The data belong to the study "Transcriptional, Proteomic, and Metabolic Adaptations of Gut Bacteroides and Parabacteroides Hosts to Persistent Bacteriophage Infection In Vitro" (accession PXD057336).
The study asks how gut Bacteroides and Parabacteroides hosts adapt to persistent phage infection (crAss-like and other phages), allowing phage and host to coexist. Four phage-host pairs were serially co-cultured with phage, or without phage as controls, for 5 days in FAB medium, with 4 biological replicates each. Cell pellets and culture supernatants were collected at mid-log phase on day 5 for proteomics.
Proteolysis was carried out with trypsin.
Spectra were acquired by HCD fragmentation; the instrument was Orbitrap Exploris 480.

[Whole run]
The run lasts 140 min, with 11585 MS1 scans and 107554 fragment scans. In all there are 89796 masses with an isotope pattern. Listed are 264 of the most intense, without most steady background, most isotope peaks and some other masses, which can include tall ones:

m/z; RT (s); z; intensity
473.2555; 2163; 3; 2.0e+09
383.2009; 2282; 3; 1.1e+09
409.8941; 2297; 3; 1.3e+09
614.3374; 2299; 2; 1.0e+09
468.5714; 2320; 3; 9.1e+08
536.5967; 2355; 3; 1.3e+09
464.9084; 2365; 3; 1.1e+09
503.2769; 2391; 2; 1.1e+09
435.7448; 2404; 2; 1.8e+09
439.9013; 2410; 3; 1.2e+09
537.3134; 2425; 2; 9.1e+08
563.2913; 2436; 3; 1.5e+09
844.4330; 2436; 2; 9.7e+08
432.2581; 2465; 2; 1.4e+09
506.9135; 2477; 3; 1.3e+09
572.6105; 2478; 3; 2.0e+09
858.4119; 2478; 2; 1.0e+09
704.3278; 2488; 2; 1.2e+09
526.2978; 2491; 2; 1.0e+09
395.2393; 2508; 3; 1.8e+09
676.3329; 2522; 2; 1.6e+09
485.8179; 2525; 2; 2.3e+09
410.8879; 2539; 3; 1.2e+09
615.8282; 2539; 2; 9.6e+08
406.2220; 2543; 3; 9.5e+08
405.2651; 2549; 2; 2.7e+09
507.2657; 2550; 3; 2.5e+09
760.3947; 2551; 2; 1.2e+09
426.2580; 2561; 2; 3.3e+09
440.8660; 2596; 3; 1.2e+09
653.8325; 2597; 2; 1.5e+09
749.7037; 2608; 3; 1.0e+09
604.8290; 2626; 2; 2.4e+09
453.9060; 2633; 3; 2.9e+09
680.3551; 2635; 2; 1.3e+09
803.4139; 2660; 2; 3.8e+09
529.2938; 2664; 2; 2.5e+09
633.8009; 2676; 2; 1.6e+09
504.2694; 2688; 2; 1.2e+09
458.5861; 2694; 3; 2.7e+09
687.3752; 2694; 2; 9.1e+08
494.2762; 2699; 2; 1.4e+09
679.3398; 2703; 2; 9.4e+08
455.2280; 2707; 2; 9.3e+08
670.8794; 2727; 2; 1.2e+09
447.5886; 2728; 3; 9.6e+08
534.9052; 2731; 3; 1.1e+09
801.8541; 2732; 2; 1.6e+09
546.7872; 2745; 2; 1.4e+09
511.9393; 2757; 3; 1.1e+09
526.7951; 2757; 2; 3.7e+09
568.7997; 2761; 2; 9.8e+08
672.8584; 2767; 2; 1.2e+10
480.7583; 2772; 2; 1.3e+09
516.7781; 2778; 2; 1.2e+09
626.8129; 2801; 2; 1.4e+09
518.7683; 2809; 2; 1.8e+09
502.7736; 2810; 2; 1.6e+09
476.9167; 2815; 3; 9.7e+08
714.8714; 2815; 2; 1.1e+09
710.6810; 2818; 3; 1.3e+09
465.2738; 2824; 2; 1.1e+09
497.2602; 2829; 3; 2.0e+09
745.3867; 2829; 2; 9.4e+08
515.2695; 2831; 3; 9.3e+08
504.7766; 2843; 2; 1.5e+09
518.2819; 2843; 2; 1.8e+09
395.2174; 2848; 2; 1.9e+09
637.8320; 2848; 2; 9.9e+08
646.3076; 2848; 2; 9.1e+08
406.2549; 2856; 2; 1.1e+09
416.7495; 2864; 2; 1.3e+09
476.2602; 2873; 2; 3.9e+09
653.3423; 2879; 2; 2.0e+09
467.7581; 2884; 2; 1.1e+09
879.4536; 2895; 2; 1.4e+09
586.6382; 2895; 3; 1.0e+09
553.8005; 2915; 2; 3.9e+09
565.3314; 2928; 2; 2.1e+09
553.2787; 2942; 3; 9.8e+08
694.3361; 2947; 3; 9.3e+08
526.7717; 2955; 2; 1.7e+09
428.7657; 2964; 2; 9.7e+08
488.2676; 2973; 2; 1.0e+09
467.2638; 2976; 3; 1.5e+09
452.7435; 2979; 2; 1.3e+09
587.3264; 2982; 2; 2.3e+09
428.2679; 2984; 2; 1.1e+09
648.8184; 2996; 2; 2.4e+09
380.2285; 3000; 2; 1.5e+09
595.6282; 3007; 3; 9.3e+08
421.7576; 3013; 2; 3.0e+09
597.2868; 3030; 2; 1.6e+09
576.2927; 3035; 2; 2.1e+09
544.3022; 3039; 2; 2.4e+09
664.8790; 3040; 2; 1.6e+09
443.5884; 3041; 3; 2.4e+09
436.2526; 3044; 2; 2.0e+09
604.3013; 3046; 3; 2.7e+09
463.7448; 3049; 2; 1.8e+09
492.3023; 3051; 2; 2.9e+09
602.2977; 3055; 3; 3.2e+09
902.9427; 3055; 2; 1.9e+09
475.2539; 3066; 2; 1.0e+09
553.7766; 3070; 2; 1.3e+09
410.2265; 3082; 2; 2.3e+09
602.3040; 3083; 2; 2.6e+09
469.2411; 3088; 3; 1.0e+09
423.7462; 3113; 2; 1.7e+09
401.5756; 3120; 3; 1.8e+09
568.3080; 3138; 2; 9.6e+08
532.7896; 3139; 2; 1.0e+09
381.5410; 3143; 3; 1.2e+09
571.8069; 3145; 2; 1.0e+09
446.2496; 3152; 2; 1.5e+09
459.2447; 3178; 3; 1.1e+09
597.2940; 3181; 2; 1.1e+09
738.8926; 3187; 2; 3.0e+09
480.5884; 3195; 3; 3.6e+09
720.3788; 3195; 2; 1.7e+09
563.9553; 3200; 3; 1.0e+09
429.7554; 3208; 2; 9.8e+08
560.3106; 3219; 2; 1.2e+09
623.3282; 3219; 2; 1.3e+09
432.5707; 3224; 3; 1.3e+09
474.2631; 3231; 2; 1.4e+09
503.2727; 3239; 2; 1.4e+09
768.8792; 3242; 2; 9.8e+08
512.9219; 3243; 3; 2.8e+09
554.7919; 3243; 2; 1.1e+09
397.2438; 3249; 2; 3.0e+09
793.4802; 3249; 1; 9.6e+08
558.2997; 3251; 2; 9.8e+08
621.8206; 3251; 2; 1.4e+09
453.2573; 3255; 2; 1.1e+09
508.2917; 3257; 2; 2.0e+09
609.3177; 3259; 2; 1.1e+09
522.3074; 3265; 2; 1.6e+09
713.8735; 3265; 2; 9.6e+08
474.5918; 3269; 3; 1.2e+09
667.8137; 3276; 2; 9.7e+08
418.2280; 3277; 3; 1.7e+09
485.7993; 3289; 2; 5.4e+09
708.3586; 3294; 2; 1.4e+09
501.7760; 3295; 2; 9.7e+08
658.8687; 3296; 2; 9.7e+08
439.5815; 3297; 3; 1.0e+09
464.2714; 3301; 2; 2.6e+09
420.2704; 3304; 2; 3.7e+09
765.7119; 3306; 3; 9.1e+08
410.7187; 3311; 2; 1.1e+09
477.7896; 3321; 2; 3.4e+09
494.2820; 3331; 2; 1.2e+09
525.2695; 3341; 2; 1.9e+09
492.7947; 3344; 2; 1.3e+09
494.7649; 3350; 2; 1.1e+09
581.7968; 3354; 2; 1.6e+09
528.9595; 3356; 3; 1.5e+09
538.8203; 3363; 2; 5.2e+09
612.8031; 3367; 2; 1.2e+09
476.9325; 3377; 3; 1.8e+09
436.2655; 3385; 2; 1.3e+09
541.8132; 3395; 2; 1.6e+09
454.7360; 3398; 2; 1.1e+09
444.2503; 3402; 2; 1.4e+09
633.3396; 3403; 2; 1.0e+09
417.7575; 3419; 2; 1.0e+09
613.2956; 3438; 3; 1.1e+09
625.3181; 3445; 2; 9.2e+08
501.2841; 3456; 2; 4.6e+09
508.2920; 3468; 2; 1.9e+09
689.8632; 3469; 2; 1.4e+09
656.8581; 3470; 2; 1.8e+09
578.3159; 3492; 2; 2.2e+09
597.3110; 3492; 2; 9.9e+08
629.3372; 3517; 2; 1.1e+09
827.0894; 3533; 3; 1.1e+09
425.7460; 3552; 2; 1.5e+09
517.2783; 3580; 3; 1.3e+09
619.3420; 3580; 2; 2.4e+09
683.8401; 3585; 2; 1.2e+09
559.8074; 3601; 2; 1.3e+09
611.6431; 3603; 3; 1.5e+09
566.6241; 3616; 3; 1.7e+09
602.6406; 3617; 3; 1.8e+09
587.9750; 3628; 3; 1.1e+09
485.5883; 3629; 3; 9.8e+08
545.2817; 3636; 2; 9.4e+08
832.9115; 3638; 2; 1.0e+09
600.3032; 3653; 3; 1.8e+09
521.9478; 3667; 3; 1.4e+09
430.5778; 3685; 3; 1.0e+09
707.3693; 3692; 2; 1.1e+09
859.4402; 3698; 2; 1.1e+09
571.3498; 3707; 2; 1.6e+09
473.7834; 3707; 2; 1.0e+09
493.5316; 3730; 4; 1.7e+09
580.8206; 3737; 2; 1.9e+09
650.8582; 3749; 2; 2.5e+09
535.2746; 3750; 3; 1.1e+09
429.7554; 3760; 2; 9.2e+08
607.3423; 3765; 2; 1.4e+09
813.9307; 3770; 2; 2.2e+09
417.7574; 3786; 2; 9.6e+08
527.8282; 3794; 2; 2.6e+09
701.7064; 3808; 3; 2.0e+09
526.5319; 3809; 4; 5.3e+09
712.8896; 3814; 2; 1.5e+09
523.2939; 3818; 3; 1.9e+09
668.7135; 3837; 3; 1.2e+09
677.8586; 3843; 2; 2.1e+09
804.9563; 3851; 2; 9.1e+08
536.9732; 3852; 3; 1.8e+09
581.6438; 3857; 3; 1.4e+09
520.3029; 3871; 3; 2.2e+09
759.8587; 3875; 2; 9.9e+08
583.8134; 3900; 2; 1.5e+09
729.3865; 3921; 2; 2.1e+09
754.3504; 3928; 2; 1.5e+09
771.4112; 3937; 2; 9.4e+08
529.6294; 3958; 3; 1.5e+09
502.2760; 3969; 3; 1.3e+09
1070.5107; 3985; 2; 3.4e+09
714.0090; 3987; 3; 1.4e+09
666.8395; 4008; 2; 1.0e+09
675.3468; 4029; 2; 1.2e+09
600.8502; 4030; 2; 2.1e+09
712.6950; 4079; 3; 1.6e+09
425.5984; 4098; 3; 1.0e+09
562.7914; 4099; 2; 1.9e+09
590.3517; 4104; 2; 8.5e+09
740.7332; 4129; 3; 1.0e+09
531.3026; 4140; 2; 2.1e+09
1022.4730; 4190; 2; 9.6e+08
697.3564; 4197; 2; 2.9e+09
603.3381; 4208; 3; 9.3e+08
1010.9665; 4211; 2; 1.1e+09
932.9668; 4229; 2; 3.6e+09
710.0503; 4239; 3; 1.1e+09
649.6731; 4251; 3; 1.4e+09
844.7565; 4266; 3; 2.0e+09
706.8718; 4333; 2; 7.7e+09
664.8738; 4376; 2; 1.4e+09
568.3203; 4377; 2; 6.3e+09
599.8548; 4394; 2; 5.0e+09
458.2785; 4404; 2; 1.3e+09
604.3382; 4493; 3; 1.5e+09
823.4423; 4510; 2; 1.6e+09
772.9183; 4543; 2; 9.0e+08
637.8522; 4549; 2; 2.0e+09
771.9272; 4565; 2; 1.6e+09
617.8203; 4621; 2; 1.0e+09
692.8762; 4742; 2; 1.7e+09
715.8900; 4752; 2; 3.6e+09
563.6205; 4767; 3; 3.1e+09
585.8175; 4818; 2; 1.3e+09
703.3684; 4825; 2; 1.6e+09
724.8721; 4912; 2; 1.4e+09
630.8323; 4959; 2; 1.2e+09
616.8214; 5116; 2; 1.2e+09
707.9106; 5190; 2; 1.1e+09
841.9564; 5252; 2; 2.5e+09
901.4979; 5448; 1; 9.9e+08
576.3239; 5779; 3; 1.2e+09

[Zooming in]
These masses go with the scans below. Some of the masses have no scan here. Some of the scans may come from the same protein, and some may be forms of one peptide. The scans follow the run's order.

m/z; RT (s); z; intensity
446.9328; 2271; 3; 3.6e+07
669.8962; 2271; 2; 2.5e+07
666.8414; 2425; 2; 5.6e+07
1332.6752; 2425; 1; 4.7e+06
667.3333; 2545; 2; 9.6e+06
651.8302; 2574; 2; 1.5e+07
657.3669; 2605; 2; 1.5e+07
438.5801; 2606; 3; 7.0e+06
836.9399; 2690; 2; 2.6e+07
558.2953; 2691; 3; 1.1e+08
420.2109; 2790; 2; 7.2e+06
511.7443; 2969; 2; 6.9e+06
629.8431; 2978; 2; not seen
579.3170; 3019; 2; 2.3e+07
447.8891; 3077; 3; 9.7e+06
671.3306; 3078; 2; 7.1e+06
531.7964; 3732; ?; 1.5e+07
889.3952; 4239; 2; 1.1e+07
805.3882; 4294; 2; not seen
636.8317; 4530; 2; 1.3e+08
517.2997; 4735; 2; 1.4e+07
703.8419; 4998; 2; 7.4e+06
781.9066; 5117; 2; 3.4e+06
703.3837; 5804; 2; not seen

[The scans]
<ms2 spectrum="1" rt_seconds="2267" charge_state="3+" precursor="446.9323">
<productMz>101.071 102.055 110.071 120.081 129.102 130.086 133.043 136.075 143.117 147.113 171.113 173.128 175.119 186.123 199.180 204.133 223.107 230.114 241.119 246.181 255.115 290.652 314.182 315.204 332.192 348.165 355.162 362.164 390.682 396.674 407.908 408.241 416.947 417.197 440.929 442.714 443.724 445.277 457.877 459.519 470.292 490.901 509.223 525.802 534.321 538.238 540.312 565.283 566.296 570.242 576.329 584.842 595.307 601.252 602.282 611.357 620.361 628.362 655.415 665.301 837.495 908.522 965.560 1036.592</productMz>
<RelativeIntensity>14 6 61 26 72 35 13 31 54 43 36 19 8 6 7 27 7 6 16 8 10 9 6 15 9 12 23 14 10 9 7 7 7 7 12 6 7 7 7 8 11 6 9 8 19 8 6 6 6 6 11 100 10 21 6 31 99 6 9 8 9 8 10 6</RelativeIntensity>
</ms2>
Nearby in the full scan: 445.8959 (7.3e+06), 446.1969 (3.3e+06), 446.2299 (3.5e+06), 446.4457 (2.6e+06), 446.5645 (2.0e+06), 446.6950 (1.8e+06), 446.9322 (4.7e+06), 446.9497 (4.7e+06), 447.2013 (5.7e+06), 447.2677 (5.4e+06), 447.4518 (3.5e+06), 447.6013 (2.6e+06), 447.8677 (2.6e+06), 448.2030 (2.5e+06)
Proposed peptide: VATQQRPILQGK
Estimated confidence: very strong, 99%
Explained peaks: 101.071 imm Q, 129.102 y1-H2O, 130.086 y1-NH3, 143.117 a2, 147.113 y1, 171.113 b2, 186.123 y2-H2O, 204.133 y2, 230.114 internal TQ, 314.182 y3-H2O, 332.192 y3, 440.929 parent-H2O^3+, 445.277 y4, 470.292 y8^2+, 525.802 y9-NH3^2+, 534.321 y9^2+, 576.329 y10-NH3^2+, 584.842 y10^2+, 611.357 y11-H2O^2+, 620.361 y11^2+, 655.415 y6

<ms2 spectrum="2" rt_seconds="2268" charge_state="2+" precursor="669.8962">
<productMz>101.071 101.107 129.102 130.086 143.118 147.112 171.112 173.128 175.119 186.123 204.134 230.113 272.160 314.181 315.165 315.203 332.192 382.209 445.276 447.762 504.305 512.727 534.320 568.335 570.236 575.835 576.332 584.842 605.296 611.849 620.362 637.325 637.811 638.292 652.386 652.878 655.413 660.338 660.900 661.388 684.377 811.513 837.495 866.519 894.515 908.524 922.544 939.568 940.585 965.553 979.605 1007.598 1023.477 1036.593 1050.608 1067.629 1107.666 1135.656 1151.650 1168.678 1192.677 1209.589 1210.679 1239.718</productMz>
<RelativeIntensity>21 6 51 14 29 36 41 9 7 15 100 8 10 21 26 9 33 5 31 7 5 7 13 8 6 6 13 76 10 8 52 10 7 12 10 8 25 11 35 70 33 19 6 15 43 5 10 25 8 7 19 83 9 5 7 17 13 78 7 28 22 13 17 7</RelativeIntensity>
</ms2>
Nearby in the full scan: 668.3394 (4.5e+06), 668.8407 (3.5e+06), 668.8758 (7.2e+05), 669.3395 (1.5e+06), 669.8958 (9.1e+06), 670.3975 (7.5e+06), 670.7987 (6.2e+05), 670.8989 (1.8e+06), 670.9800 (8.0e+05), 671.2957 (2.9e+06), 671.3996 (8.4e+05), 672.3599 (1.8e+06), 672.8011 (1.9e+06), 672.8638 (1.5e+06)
Same neutral mass as scan 1, at another charge and at about the same time. Recurring here: that scan's y1, y2, y3, y4, y6, y9^2+, y10^2+ and y11^2+.
Proposed peptide: VATQQRPILQGK
Estimated confidence: very strong, 99%
Explained peaks: 101.071 imm Q, 101.107 imm K, 129.102 y1-H2O, 130.086 y1-NH3, 143.118 a2, 147.112 y1, 171.112 b2, 186.123 y2-H2O, 204.134 y2, 230.113 internal TQ, 272.160 b3, 314.181 y3-H2O, 315.165 y3-NH3, 332.192 y3, 382.209 b4-H2O, 445.276 y4, 447.762 b8^2+, 504.305 b9^2+, 534.320 y9^2+, 568.335 b10^2+, 575.835 y10-H2O^2+, 576.332 y10-NH3^2+, 584.842 y10^2+, 611.849 y11-NH3^2+, 620.362 y11^2+, 655.413 y6, 661.388 parent-NH3^2+, 684.377 b6, 811.513 y7, 866.519 a8, 894.515 b8, 922.544 y8-NH3, 939.568 y8, 979.605 a9, 1007.598 b9, 1050.608 y9-NH3, 1067.629 y9, 1107.666 a10, 1135.656 b10, 1151.650 y10-NH3, 1168.678 y10, 1192.677 b11, 1239.718 y11

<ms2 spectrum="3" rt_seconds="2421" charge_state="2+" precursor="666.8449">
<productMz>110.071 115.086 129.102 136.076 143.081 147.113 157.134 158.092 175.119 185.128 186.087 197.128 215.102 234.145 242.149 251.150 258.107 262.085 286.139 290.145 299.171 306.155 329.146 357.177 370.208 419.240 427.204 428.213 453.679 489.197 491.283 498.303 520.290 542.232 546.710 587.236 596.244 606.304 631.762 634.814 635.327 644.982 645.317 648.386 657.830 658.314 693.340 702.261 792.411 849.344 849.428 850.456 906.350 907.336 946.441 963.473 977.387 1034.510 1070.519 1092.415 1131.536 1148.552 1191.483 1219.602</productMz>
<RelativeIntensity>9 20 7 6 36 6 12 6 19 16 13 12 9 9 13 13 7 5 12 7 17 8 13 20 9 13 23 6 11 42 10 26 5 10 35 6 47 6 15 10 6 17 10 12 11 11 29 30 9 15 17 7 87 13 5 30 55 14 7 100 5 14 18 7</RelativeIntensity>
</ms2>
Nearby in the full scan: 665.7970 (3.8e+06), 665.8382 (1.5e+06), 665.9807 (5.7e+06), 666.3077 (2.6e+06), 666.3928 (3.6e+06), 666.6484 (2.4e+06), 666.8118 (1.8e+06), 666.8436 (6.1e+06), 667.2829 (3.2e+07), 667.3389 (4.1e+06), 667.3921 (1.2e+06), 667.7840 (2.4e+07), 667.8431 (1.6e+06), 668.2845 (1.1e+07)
Proposed peptide: IANANGVSDGSISK
Estimated confidence: strong, 90%
Explained peaks: 129.102 y1-H2O, 147.113 y1, 157.134 a2, 185.128 b2, 234.145 y2, 299.171 b3, 370.208 b4, 491.283 y5, 606.304 y6, 657.830 parent-H2O^2+, 693.340 y7, 792.411 y8, 849.428 y9, 946.441 y10-NH3, 963.473 y10, 1034.510 y11, 1131.536 y12-NH3, 1148.552 y12
Likely also present: AAVDAGFC(cam)DHDR, charge 2, m/z 667.28; its peaks: 143.081 b2, 175.119 y1, 242.149 b3, 290.145 y2, 357.177 b4, 427.204 y3, 428.213 b5, 542.232 y4, 702.261 y5, 906.350 y7, 977.387 y8, 1092.415 y9, 1191.483 y10

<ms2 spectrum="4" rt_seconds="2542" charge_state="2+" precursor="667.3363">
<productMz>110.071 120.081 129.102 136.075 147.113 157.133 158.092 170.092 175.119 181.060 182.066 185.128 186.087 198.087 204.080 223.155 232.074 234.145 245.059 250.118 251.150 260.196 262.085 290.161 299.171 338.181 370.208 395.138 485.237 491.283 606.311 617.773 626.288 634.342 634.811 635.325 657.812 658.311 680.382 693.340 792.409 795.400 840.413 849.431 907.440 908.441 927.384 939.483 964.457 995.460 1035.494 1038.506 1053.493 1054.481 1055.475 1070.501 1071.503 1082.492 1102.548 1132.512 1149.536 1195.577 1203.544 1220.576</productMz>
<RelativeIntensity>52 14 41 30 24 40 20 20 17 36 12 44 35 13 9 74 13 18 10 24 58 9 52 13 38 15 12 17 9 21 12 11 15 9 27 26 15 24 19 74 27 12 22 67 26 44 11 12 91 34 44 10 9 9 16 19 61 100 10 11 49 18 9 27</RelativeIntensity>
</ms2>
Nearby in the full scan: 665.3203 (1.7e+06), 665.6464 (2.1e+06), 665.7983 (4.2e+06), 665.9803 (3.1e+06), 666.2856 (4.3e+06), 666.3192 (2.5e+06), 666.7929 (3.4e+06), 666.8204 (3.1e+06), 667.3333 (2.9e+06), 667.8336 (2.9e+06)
Relative to scan 3, this peptide measures about 0.98 Da heavier. Shared peaks include scan 3's b4, y1, y2, y5, y6, y7, y8 and y9. Moved by the same mass: scan 3's y10 to 964.457, y11 to 1035.494, y12 to 1149.536.
Proposed peptide: IANAN(deam)GVSDGSISK
Estimated confidence: very strong, 99%
Explained peaks: 129.102 y1-H2O, 147.113 y1, 157.133 a2, 158.092 internal AN-CO, 185.128 b2, 186.087 internal AN, 234.145 y2, 299.171 b3, 370.208 b4, 485.237 b5, 491.283 y5, 606.311 y6, 693.340 y7, 792.409 y8, 849.431 y9, 964.457 y10, 1035.494 y11, 1132.512 y12-NH3, 1149.536 y12, 1203.544 y13-NH3, 1220.576 y13

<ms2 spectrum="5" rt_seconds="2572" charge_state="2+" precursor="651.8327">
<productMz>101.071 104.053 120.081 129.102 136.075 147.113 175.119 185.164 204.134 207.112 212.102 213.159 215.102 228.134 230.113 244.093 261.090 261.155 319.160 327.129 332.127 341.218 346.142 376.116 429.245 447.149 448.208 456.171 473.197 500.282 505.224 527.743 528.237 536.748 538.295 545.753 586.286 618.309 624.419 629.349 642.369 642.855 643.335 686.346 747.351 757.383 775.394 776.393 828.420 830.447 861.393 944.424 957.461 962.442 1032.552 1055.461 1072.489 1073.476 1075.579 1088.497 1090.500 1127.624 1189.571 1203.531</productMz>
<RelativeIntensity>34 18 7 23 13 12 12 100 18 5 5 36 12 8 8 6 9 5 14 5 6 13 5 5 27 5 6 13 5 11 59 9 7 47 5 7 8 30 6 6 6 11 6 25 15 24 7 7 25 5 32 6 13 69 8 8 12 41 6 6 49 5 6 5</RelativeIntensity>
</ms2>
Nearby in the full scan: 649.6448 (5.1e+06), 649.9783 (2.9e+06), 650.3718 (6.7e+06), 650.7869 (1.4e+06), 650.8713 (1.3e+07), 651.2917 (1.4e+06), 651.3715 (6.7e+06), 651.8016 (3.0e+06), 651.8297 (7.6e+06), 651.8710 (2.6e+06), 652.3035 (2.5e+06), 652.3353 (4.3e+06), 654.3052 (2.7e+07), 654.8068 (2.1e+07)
Proposed peptide: LVQTNEIGEDGK
Estimated confidence: very strong, 99%
Explained peaks: 101.071 imm Q, 129.102 y1-H2O, 147.113 y1, 185.164 a2, 204.134 y2, 212.102 internal QT-H2O, 213.159 b2, 228.134 internal VQ, 230.113 internal QT, 244.093 internal NE, 319.160 y3, 341.218 b3, 473.197 internal QTNE, 505.224 y5, 536.748 y10-H2O^2+, 538.295 b5-H2O, 545.753 y10^2+, 586.286 y11-H2O^2+, 618.309 y6, 747.351 y7, 861.393 y8, 944.424 y9-H2O, 962.442 y9, 1072.489 y10-H2O, 1073.476 y10-NH3, 1090.500 y10, 1189.571 y11
Likely also present: VDMEAAGEAPANK, charge 2, m/z 651.80; its peaks: 215.102 b2, 261.155 y2, 346.142 b3, 429.245 y4, 500.282 y5, 686.346 y7, 757.383 y8, 828.420 y9, 957.461 y10, 1088.497 y11, 1203.531 y12

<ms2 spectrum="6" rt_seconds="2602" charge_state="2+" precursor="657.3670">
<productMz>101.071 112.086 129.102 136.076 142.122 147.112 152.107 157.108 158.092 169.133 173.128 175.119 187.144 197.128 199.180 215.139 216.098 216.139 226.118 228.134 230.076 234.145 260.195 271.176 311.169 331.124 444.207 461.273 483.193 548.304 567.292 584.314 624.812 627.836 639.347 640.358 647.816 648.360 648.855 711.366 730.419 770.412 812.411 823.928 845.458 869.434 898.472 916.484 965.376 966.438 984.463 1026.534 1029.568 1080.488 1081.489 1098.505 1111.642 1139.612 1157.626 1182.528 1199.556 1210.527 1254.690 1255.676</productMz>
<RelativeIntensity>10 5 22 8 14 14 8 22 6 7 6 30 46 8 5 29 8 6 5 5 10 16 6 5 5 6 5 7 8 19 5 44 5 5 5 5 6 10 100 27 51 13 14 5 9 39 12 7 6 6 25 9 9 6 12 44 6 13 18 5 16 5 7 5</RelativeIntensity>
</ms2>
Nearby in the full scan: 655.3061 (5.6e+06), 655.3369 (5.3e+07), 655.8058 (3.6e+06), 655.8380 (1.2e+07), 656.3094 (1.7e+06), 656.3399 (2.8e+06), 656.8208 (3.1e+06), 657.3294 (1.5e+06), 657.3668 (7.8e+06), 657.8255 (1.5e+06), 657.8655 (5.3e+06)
Proposed peptide: RQIADSVQQLR
Estimated confidence: very strong, 99%
Explained peaks: 101.071 imm Q, 112.086 imm R-NH3, 157.108 y1-H2O, 158.092 y1-NH3, 175.119 y1, 271.176 y2-NH3, 567.292 b5-NH3, 584.314 b5, 648.360 parent-H2O^2+, 648.855 parent-NH3^2+, 730.419 y6, 770.412 b7, 898.472 b8, 916.484 y8, 1026.534 b9, 1029.568 y9, 1139.612 b10, 1157.626 y10
Likely also present: LTNDGTYSNLSK, charge 2, m/z 656.82; its peaks: 147.112 y1, 215.139 b2, 234.145 y2, 444.207 b4, 461.273 y4, 548.304 y5, 711.366 y6, 812.411 y7, 869.434 y8, 984.463 y9, 1098.505 y10, 1199.556 y11

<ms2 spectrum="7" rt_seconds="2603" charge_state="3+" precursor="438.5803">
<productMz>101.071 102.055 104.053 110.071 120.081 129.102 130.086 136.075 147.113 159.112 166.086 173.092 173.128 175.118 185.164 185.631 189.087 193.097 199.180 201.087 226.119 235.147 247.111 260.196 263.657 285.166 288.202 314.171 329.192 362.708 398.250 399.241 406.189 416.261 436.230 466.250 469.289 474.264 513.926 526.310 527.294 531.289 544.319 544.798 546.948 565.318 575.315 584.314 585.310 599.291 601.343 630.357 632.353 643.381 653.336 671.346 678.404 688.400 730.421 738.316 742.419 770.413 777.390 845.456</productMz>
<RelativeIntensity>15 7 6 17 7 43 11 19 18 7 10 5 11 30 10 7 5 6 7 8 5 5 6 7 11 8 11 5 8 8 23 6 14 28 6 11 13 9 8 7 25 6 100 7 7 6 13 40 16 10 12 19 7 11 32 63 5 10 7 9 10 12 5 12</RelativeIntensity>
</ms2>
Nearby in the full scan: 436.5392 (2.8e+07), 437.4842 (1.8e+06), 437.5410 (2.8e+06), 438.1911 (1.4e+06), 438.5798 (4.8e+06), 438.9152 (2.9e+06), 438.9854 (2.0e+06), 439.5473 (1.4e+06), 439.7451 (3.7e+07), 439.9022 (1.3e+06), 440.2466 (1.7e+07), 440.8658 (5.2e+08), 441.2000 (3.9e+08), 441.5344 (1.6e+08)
The same neutral mass as scan 6, at another charge and at about the same time. The peaks in common include that scan's b5, b7, y1 and y6.
Proposed peptide: RQIADSVQQLR
Estimated confidence: very strong, 99%
Explained peaks: 101.071 imm Q, 175.118 y1, 235.147 b4^2+, 285.166 b2, 288.202 y2, 398.250 b3, 416.261 y3, 469.289 b4, 526.310 y4-H2O, 527.294 y4-NH3, 544.319 y4, 584.314 b5, 643.381 y5, 653.336 b6-H2O, 671.346 b6, 730.421 y6, 742.419 a7, 770.413 b7

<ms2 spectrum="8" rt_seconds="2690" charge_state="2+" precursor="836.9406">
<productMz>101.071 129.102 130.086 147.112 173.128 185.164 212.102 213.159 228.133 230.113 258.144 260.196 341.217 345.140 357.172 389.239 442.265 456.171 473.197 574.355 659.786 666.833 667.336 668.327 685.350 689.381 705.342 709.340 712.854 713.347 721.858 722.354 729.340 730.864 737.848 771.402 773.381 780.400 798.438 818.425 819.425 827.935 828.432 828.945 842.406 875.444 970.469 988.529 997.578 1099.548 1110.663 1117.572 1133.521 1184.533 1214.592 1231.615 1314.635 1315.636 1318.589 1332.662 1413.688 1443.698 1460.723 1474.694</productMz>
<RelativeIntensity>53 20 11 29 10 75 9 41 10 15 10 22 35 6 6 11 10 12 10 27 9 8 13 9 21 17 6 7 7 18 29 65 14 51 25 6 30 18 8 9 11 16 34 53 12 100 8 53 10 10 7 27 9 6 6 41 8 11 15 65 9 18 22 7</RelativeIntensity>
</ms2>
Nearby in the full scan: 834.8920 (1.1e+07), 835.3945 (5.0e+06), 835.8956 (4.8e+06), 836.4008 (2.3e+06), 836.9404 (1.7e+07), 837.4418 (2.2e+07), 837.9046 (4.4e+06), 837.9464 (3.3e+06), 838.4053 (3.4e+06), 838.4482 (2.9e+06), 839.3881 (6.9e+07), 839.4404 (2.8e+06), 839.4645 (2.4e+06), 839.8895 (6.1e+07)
Relative to scan 5, this peptide measures about 370.22 Da heavier. Shared peaks include that scan's b2, b3 and y1. Moved by the same mass: that scan's y2 to 574.355 (y5 here), y3 to 689.381 (y6 here), y5 to 875.444 (y8 here), y6 to 988.529 (y9 here), y7 to 1117.572 (y10 here).
Proposed peptide: LVQTNEIGEDGKEIK
Estimated confidence: very strong, 99%
Explained peaks: 101.071 imm Q, 129.102 y1-H2O, 130.086 y1-NH3, 147.112 y1, 185.164 a2, 212.102 internal QT-H2O, 213.159 b2, 228.133 internal VQ, 230.113 internal QT, 260.196 y2, 341.217 b3, 345.140 internal TNE, 389.239 y3, 442.265 b4, 473.197 internal QTNE, 574.355 y5, 666.833 y12^2+, 667.336 b6-H2O, 668.327 b6-NH3, 685.350 b6, 689.381 y6, 721.858 y13-H2O^2+, 722.354 y13-NH3^2+, 730.864 y13^2+, 780.400 y14^2+, 798.438 b7, 818.425 y7, 827.935 parent-H2O^2+, 828.432 parent-NH3^2+, 875.444 y8, 988.529 y9, 1117.572 y10, 1214.592 y11-NH3, 1231.615 y11, 1315.636 y12-NH3, 1332.662 y12, 1413.688 b13, 1443.698 y13-NH3, 1460.723 y13
Likely also present: SIGVGQYQHDVDQTK, charge 2, m/z 837.90; its peaks: 258.144 b3, 705.342 y6, 970.469 b9, 1133.521 y9, 1474.694 y13

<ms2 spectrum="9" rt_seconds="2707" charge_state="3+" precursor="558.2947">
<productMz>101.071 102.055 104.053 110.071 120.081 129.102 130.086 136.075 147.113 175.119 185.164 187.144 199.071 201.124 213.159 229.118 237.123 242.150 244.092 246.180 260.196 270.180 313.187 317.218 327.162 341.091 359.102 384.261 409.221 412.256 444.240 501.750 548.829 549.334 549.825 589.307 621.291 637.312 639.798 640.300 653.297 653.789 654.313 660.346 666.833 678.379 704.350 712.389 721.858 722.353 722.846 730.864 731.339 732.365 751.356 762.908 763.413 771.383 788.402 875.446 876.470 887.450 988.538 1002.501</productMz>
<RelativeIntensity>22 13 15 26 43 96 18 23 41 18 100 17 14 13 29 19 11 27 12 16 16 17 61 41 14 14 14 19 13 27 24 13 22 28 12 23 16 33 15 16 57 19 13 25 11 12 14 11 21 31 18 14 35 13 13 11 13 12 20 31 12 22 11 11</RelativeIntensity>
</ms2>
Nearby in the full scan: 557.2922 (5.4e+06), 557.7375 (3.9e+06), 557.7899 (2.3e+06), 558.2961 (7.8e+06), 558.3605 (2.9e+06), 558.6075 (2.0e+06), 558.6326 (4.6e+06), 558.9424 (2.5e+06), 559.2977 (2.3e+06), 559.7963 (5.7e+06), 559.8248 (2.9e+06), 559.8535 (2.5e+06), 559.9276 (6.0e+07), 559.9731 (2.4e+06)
Same neutral mass as scan 8, in a different charge state and at about the same time. The peaks in common include that scan's b2, y1, y2, y8, y9, y12^2+ and y13^2+.
Proposed peptide: LVQTNEIGEDGKEIK
Estimated confidence: strong, 90%
Explained peaks: 101.071 imm Q, 102.055 imm E, 129.102 y1-H2O, 130.086 y1-NH3, 147.113 y1, 185.164 a2, 213.159 b2, 260.196 y2, 666.833 y12^2+, 721.858 y13-H2O^2+, 722.353 y13-NH3^2+, 730.864 y13^2+, 875.446 y8, 988.538 y9
Likely also present: LDVQAHAFSK, charge 2, m/z 558.29; its peaks: 229.118 b2, 589.307 y5, 660.346 y6, 788.402 y7, 1002.501 y9

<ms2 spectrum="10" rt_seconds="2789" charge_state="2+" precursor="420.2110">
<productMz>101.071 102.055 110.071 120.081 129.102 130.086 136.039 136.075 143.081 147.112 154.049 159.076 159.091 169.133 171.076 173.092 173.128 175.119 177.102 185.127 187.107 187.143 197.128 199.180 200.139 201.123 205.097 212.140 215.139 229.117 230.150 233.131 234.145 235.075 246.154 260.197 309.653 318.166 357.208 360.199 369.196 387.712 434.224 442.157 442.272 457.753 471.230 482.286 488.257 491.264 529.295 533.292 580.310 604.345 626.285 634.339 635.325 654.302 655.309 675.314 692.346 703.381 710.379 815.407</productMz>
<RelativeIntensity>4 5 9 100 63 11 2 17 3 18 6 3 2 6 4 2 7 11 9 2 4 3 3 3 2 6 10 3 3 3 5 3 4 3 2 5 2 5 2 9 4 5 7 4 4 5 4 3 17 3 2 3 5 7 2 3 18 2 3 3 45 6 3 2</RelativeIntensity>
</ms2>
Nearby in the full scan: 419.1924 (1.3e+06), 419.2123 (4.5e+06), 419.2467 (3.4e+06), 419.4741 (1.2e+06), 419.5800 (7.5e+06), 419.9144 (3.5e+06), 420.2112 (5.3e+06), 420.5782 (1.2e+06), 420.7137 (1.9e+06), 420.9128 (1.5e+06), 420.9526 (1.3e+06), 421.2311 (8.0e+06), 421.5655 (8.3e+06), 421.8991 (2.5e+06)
Proposed peptide: FGFQNAR
Estimated confidence: very strong, 99%
Explained peaks: 101.071 imm Q, 120.081 imm F, 175.119 y1, 177.102 a2, 205.097 b2, 246.154 y2, 309.653 y5-NH3^2+, 318.166 y5^2+, 360.199 y3, 471.230 y4-NH3, 488.257 y4, 635.325 y5, 675.314 y6-NH3, 692.346 y6

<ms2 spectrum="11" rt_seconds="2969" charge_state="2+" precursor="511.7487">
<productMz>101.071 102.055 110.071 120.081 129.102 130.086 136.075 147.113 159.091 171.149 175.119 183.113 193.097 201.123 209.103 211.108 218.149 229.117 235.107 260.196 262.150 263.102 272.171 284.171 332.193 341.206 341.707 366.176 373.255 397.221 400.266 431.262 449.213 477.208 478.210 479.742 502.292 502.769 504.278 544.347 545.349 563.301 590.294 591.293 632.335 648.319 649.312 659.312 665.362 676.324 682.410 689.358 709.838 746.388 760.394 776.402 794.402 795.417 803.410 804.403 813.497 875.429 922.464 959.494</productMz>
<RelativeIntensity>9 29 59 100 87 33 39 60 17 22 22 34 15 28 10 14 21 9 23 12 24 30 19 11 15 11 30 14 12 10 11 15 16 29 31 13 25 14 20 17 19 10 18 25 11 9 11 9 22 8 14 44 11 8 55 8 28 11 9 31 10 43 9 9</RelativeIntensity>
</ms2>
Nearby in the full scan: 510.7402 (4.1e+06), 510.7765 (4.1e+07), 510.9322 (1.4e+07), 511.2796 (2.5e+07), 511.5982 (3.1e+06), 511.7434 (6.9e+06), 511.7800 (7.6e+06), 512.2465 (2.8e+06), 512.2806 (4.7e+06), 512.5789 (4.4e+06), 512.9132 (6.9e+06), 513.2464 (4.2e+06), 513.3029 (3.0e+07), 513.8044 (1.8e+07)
Proposed peptide: FDAGQLESR
Estimated confidence: very strong, 99%
Explained peaks: 101.071 imm Q, 102.055 imm E, 120.081 imm F, 175.119 y1, 235.107 a2, 262.150 y2, 263.102 b2, 504.278 y4, 632.335 y5, 689.358 y6, 760.394 y7, 875.429 y8

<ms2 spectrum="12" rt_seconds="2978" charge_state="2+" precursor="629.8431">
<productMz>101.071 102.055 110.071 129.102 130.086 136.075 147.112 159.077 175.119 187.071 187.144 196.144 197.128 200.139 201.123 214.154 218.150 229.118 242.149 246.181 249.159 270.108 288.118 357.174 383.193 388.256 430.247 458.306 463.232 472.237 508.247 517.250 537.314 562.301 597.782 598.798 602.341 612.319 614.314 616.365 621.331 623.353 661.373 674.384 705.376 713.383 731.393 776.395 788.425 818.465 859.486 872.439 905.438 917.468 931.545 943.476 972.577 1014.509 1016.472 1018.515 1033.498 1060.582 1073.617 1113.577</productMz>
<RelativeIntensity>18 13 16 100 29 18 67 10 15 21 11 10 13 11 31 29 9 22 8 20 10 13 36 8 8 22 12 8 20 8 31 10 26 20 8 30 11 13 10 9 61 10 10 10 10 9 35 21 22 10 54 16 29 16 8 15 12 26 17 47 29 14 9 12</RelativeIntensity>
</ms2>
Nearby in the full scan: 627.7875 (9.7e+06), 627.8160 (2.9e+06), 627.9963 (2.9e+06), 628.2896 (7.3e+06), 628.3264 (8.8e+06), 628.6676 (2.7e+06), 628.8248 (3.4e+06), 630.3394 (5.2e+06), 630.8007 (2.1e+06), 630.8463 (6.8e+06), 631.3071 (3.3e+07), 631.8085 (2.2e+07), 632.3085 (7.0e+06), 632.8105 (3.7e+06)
Proposed peptide: KVDNWIDAAVK
Estimated confidence: strong, 90%
Explained peaks: 129.102 y1-H2O, 130.086 y1-NH3, 147.112 y1, 242.149 internal AAV, 246.181 y2, 357.174 internal DAAV, 388.256 y4, 463.232 b8-NH3^2+, 616.365 y6, 621.331 parent-NH3^2+, 1014.509 y9-NH3, 1113.577 y10-NH3

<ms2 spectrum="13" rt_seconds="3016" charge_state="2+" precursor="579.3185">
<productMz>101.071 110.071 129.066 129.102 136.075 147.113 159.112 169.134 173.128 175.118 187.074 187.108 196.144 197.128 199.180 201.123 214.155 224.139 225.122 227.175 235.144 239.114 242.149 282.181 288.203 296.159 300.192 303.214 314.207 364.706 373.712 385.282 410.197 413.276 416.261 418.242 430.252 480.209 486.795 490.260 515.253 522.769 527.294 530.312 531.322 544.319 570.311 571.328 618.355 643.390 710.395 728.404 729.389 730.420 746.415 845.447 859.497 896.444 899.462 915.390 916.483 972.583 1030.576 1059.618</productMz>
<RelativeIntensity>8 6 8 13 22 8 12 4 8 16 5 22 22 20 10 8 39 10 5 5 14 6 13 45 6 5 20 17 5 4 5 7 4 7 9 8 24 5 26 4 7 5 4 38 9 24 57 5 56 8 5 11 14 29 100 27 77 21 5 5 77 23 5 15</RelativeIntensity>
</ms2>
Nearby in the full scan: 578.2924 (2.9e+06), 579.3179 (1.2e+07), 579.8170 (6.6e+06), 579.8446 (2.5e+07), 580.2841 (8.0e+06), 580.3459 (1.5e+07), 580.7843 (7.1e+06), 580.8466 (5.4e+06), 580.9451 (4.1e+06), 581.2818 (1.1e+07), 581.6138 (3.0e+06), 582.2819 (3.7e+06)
Against scan 7, the neutral mass is about 156.10 Da lighter. Shared peaks include scan 7's y1, y2, y3, y4, y5 and y6. Shifted by that mass: that scan's b3 to 242.149 (b2 here).
Proposed peptide: QIADSVQQLR
Estimated confidence: very strong, 99%
Explained peaks: 101.071 a1, 175.118 y1, 214.155 a2, 224.139 b2-H2O, 225.122 b2-NH3, 242.149 b2, 288.203 y2, 296.159 b3-NH3, 416.261 y3, 527.294 y4-NH3, 544.319 y4, 570.311 parent-H2O^2+, 643.390 y5, 730.420 y6, 845.447 y7, 899.462 y8-NH3, 916.483 y8
Likely also present: VSIIQSIDRK, charge 2, m/z 579.84; its peaks: 147.113 y1, 187.108 b2, 300.192 b3, 303.214 y2, 413.276 b4, 418.242 y3, 531.322 y4, 618.355 y5, 746.415 y6, 859.497 y7, 972.583 y8, 1059.618 y9

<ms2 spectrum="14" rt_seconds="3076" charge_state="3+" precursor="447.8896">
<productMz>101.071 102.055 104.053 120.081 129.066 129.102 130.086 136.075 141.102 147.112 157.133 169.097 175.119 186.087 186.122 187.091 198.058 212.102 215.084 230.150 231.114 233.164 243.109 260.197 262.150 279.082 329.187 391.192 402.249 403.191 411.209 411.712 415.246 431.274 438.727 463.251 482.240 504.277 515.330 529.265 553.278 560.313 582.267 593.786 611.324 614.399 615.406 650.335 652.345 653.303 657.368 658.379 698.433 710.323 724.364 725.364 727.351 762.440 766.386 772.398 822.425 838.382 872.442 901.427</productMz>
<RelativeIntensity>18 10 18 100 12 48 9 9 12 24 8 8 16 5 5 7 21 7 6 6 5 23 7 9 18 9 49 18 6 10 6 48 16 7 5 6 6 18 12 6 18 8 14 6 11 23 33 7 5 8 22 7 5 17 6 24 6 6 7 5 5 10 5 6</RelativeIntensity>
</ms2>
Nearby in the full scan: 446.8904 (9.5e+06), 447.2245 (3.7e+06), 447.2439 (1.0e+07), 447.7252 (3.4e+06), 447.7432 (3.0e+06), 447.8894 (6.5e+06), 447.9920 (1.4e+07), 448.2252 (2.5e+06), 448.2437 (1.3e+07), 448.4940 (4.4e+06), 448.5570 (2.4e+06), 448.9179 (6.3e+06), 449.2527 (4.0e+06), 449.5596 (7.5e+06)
Against scan 11, the neutral mass is about 319.16 Da heavier. Shared peaks include that scan's y1, y2 and y4. Shifted by that mass: scan 11's b2 to 582.267 (b4 here).
Proposed peptide: YRFDAGQLESR
Estimated confidence: very strong, 99%
Explained peaks: 101.071 imm Q, 102.055 imm E, 120.081 imm F, 136.075 imm Y, 175.119 y1, 262.150 y2, 391.192 y3, 504.277 y4, 582.267 b4, 653.303 b5, 710.323 b6, 838.382 b7
Likely also present: GANVAGFMK, charge 2, m/z 447.73; its peaks: 129.066 b2, 147.112 y1, 243.109 b3, 482.240 y4, 553.278 y5, 652.345 y6, 766.386 y7

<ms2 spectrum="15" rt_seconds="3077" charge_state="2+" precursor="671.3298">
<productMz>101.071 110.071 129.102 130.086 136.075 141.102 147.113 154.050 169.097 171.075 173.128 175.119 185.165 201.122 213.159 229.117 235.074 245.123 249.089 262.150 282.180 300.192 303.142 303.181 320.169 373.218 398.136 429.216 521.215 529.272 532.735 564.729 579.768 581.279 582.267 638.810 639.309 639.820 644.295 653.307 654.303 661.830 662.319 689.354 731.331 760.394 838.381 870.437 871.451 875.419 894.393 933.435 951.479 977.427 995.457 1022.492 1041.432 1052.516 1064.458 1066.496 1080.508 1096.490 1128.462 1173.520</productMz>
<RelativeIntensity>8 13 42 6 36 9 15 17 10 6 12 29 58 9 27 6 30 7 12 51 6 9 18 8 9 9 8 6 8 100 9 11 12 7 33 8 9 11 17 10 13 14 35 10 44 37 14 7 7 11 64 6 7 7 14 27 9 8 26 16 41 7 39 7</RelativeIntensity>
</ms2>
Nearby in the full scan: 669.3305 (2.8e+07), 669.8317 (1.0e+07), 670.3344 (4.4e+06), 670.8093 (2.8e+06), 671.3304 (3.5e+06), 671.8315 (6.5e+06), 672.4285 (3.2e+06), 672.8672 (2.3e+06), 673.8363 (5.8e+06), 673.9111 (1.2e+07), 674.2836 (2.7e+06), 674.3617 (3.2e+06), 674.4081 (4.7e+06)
The same neutral mass as scan 14, in a different charge state and at about the same time. The peaks in common include that scan's b4, b5, b7, y1 and y2.
Proposed peptide: YRFDAGQLESR
Estimated confidence: very strong, 99%
Explained peaks: 101.071 imm Q, 136.075 imm Y, 175.119 y1, 245.123 y2-NH3, 262.150 y2, 303.142 b2-NH3, 320.169 b2, 581.279 y10-NH3^2+, 582.267 b4, 653.307 b5, 662.319 parent-H2O^2+, 689.354 y6, 760.394 y7, 838.381 b7, 875.419 y8, 951.479 b8, 1022.492 y9, 1052.516 a9, 1080.508 b9
Likely also present: VLSM(ox)YSDPEQR, charge 2, m/z 670.81; its peaks: 213.159 b2, 300.192 b3, 529.272 y4, 644.295 y5, 731.331 y6, 894.393 y7, 1041.432 y8, 1128.462 y9

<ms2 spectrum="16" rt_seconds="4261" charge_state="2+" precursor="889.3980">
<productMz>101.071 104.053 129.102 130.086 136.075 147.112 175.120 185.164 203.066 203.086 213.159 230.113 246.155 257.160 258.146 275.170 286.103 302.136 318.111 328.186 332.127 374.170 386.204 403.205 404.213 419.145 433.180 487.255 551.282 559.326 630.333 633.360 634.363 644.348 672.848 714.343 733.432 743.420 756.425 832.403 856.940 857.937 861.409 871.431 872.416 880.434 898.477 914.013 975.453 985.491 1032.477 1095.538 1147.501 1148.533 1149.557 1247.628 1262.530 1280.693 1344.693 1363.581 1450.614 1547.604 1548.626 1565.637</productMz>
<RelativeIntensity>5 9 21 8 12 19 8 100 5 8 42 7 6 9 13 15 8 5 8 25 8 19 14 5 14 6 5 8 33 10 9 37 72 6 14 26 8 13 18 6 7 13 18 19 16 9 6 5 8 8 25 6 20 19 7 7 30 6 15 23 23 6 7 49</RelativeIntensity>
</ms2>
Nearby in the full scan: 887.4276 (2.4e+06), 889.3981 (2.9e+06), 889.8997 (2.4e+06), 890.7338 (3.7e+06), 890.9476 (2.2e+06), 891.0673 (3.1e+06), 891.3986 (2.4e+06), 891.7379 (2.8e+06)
Proposed peptide: LVDSTDDGNFYFEQK
Estimated confidence: very strong, 99%
Explained peaks: 101.071 imm Q, 129.102 y1-H2O, 130.086 y1-NH3, 136.075 imm Y, 147.112 y1, 185.164 a2, 203.066 internal DS, 213.159 b2, 257.160 y2-H2O, 258.146 y2-NH3, 275.170 y2, 302.136 internal VDS, 328.186 b3, 386.204 y3-H2O, 404.213 y3, 551.282 y4, 714.343 y5, 861.409 y6, 975.453 y7, 1032.477 y8, 1147.501 y9, 1262.530 y10, 1363.581 y11, 1450.614 y12, 1565.637 y13

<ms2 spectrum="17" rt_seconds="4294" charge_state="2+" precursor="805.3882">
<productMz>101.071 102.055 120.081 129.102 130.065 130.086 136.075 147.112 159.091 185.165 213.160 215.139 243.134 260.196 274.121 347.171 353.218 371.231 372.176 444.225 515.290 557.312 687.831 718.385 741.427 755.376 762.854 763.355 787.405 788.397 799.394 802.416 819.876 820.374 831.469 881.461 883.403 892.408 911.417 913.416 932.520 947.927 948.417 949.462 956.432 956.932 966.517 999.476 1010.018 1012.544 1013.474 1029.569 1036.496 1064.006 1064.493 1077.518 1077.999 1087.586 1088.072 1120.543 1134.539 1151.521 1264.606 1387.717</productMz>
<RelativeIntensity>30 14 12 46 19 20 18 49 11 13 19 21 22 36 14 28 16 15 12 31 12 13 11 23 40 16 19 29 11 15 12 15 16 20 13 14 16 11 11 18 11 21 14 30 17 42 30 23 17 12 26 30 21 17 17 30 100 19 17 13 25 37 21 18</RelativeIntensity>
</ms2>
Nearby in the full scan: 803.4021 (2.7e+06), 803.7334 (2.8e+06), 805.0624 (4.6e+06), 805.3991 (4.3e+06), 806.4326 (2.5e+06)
Proposed peptide: unknown

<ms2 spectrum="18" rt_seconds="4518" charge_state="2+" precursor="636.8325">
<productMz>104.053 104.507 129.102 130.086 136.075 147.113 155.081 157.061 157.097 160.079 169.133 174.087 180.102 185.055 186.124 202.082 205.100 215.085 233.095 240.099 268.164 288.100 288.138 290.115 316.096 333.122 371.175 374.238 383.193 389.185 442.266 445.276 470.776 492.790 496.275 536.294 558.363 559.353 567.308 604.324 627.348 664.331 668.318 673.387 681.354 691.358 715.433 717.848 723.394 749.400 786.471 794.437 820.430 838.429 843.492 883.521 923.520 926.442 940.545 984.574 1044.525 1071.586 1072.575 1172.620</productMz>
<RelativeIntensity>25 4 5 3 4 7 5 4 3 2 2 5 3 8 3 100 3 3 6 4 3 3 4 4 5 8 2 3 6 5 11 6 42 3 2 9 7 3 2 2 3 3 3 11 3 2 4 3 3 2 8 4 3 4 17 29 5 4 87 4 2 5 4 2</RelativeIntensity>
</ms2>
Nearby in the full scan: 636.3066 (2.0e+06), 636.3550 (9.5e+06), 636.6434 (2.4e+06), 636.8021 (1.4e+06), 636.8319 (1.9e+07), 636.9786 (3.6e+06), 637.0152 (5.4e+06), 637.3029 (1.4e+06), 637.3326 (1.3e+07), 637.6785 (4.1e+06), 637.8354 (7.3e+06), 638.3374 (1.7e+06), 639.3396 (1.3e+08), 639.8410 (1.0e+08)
Proposed peptide: SNMPGIDIANLK
Estimated confidence: very strong, 99%
Explained peaks: 104.053 imm M, 129.102 y1-H2O, 130.086 y1-NH3, 147.113 y1, 155.081 internal PG, 174.087 a2, 185.055 b2-NH3, 202.082 b2, 268.164 internal PGI, 316.096 b3-NH3, 333.122 b3, 374.238 y3, 383.193 internal PGID, 445.276 y4, 470.776 y9^2+, 496.275 internal PGIDI, 536.294 y10^2+, 558.363 y5, 673.387 y6, 786.471 y7, 843.492 y8, 923.520 y9-NH3, 940.545 y9, 1071.586 y10
Likely also present: VGMTPAGVAELVK, charge 2, m/z 636.35; its peaks: 157.097 b2, 288.138 b3, 389.185 b4, 715.433 y7, 883.521 y9, 984.574 y10

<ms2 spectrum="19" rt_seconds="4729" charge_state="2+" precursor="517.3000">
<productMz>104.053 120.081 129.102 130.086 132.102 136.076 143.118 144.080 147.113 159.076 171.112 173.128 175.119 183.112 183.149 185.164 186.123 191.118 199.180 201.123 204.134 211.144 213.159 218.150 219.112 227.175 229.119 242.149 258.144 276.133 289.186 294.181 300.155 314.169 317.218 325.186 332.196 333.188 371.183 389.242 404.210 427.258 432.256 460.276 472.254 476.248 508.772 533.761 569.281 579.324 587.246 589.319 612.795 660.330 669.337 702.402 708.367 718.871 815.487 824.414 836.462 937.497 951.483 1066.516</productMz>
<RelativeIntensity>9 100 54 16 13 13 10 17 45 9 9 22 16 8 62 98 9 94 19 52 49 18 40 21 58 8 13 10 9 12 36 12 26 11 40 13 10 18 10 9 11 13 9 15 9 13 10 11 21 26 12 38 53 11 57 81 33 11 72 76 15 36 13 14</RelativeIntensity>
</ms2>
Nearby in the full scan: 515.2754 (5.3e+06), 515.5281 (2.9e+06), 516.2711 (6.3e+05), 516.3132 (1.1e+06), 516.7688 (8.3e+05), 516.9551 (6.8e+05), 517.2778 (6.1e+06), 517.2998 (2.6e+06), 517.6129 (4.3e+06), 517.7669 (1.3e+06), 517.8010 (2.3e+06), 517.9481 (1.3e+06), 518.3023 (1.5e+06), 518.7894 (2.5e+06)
Proposed peptide: AFIIEALEK
Estimated confidence: very strong, 99%
Explained peaks: 120.081 imm F, 129.102 y1-H2O, 130.086 y1-NH3, 147.113 y1, 191.118 a2, 219.112 b2, 258.144 y2-H2O, 314.169 internal IEA, 332.196 b3, 389.242 y3, 460.276 y4, 589.319 y5, 702.402 y6, 815.487 y7
Likely also present: LVLSADDKEFVGTR, charge 3, m/z 517.28; its peaks: 175.119 y1, 213.159 b2, 333.188 y3, 432.256 y4, 579.324 y5, 708.367 y6, 836.462 y7, 951.483 y8, 1066.516 y9

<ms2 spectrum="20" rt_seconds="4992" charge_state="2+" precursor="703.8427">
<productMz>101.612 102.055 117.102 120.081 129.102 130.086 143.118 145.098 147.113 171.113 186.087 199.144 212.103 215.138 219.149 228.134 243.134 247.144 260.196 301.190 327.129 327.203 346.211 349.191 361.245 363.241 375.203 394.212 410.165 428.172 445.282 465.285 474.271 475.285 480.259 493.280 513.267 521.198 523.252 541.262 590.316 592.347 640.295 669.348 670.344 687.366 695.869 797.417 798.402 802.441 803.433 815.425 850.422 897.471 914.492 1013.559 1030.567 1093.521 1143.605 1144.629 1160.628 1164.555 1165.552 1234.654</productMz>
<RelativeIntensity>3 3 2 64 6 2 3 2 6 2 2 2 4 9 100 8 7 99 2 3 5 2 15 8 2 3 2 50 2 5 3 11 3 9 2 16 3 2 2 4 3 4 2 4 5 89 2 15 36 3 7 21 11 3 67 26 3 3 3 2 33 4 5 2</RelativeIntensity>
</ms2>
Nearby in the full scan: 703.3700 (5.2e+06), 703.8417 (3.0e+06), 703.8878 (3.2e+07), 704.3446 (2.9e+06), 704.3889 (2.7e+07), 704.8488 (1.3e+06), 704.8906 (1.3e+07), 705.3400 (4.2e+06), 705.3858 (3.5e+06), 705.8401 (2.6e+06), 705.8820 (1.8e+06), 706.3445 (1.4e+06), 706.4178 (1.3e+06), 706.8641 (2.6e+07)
Proposed peptide: LEANEPLC(cam)FWK
Estimated confidence: strong, 90%
Explained peaks: 102.055 imm E, 120.081 imm F, 129.102 y1-H2O, 130.086 y1-NH3, 147.113 y1, 215.138 a2, 243.134 b2, 480.259 y3, 640.295 y4, 850.422 y6, 1093.521 y8, 1164.555 y9, 1165.552 y9 13C
Likely also present: FVFVVQPDNTLK, charge 2, m/z 703.88; its peaks: 247.144 b2, 260.196 y2, 361.245 y3, 394.212 b3, 475.285 y4, 493.280 b4, 590.316 y5, 592.347 b5, 687.366 y6, 815.425 y7, 914.492 y8, 1013.559 y9, 1160.628 y10

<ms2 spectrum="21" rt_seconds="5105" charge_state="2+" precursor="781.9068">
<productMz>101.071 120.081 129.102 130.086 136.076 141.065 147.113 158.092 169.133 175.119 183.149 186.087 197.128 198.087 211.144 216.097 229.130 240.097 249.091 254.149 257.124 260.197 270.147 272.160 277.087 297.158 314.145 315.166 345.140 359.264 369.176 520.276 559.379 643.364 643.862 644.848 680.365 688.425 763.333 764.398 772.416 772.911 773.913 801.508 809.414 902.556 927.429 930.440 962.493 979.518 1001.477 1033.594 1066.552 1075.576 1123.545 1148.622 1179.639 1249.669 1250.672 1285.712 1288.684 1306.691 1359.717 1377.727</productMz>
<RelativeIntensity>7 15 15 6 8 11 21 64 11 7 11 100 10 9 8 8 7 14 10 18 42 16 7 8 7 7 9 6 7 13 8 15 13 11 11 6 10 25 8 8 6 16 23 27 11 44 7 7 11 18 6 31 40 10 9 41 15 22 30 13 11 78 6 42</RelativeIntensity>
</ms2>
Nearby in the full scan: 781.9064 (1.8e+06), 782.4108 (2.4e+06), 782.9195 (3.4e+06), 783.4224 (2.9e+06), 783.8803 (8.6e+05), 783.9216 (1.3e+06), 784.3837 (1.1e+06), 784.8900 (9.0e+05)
Proposed peptide: NAAGTDMTIESIVLK
Estimated confidence: very strong, 99%
Explained peaks: 129.102 y1-H2O, 130.086 y1-NH3, 147.113 y1, 158.092 a2, 186.087 b2, 229.130 a3, 240.097 b3-NH3, 257.124 b3, 260.197 y2, 314.145 b4, 345.140 internal AGTD, 359.264 y3, 559.379 y5, 644.848 y12-H2O^2+, 680.365 y13-H2O^2+, 688.425 y6, 801.508 y7, 902.556 y8, 1033.594 y9, 1148.622 y10, 1249.669 y11, 1250.672 y11 13C, 1288.684 y12-H2O, 1306.691 y12, 1359.717 y13-H2O, 1377.727 y13

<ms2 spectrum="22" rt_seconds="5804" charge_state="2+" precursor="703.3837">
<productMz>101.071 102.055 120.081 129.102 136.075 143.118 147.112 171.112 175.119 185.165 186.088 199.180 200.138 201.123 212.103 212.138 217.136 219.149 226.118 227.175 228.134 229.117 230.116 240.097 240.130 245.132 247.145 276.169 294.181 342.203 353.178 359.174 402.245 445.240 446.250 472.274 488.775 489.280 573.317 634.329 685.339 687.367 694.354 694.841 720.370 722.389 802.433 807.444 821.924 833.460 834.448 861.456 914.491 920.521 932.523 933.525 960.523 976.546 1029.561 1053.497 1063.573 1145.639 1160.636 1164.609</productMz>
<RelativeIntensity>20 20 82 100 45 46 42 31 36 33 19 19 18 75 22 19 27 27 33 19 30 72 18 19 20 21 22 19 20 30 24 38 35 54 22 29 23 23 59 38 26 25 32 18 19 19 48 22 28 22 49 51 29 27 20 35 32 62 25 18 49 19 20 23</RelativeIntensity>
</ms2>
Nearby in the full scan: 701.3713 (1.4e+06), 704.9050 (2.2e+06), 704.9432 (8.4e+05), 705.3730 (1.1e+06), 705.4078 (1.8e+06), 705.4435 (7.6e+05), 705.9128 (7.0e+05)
Proposed peptide: GIAGFVNIFSPQR
Estimated confidence: very strong, 99%
Explained peaks: 101.071 imm Q, 120.081 imm F, 143.118 a2, 171.112 b2, 175.119 y1, 634.329 y5, 861.456 y7, 960.523 y8, 1164.609 y10
Likely also present: MLNIVIFGAPGSGK, charge 2, m/z 702.39; its peaks: 147.112 y1, 245.132 b2, 359.174 b3, 445.240 y5, 720.370 y8, 932.523 y10

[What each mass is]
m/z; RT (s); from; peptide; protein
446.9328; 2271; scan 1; VATQQRPILQGK; aroK
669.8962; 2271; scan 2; VATQQRPILQGK; aroK
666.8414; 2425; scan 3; IANANGVSDGSISK; PKD domain-containing protein (A0AB37MBD4)
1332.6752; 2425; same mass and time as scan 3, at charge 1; IANANGVSDGSISK; PKD domain-containing protein (A0AB37MBD4)
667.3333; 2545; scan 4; IANAN(deam)GVSDGSISK; PKD domain-containing protein (A0AB37MBD4)
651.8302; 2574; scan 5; LVQTNEIGEDGK; PKD domain-containing protein (A0AB37MBD4)
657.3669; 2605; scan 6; RQIADSVQQLR; aroK
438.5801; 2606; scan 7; RQIADSVQQLR; aroK
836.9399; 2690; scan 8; LVQTNEIGEDGKEIK; PKD domain-containing protein (A0AB37MBD4)
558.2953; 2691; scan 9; LVQTNEIGEDGKEIK; PKD domain-containing protein (A0AB37MBD4)
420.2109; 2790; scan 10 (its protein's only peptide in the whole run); FGFQNAR; Thioredoxin (A0AAQ0RRQ8) (rests on one peptide)
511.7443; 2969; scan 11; FDAGQLESR; aroK
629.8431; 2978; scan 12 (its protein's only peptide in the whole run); KVDNWIDAAVK; Formylglycine-generating enzyme family protein (A0A3L7ZVB2) (rests on one peptide)
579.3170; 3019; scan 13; QIADSVQQLR; aroK
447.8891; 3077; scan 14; YRFDAGQLESR; aroK
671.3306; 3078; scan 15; YRFDAGQLESR; aroK
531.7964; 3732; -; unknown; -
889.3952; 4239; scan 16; LVDSTDDGNFYFEQK; PKD domain-containing protein (A0AB37MBD4)
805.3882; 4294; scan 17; unknown; -
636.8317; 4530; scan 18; SNMPGIDIANLK; PKD domain-containing protein (A0AB37MBD4)
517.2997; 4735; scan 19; AFIIEALEK; aroK
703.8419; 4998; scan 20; LEANEPLC(cam)FWK; PKD domain-containing protein (A0AB37MBD4)
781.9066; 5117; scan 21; NAAGTDMTIESIVLK; PKD domain-containing protein (A0AB37MBD4)
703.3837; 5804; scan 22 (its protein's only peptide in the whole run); GIAGFVNIFSPQR; ROK family protein (A0AAQ0LLA5) (rests on one peptide)

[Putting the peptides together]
- Scans 1, 2, 6, 7, 11, 13, 14, 15 and 19: 6 peptides of Shikimate kinase (aroK, A0A414LE13, Bacteroides intestinalis). These scans cover residues 113-124, 131-139 and 149-170 of its 175 residues.
- Scans 3, 4, 5, 8, 9, 16, 18, 20 and 21: 7 peptides of PKD domain-containing protein (DWZ32_06660, A0AB37MBD4, Bacteroides intestinalis). These scans cover residues 101-114, 218-232, 236-258, 266-280 and 391-405 of its 467 residues.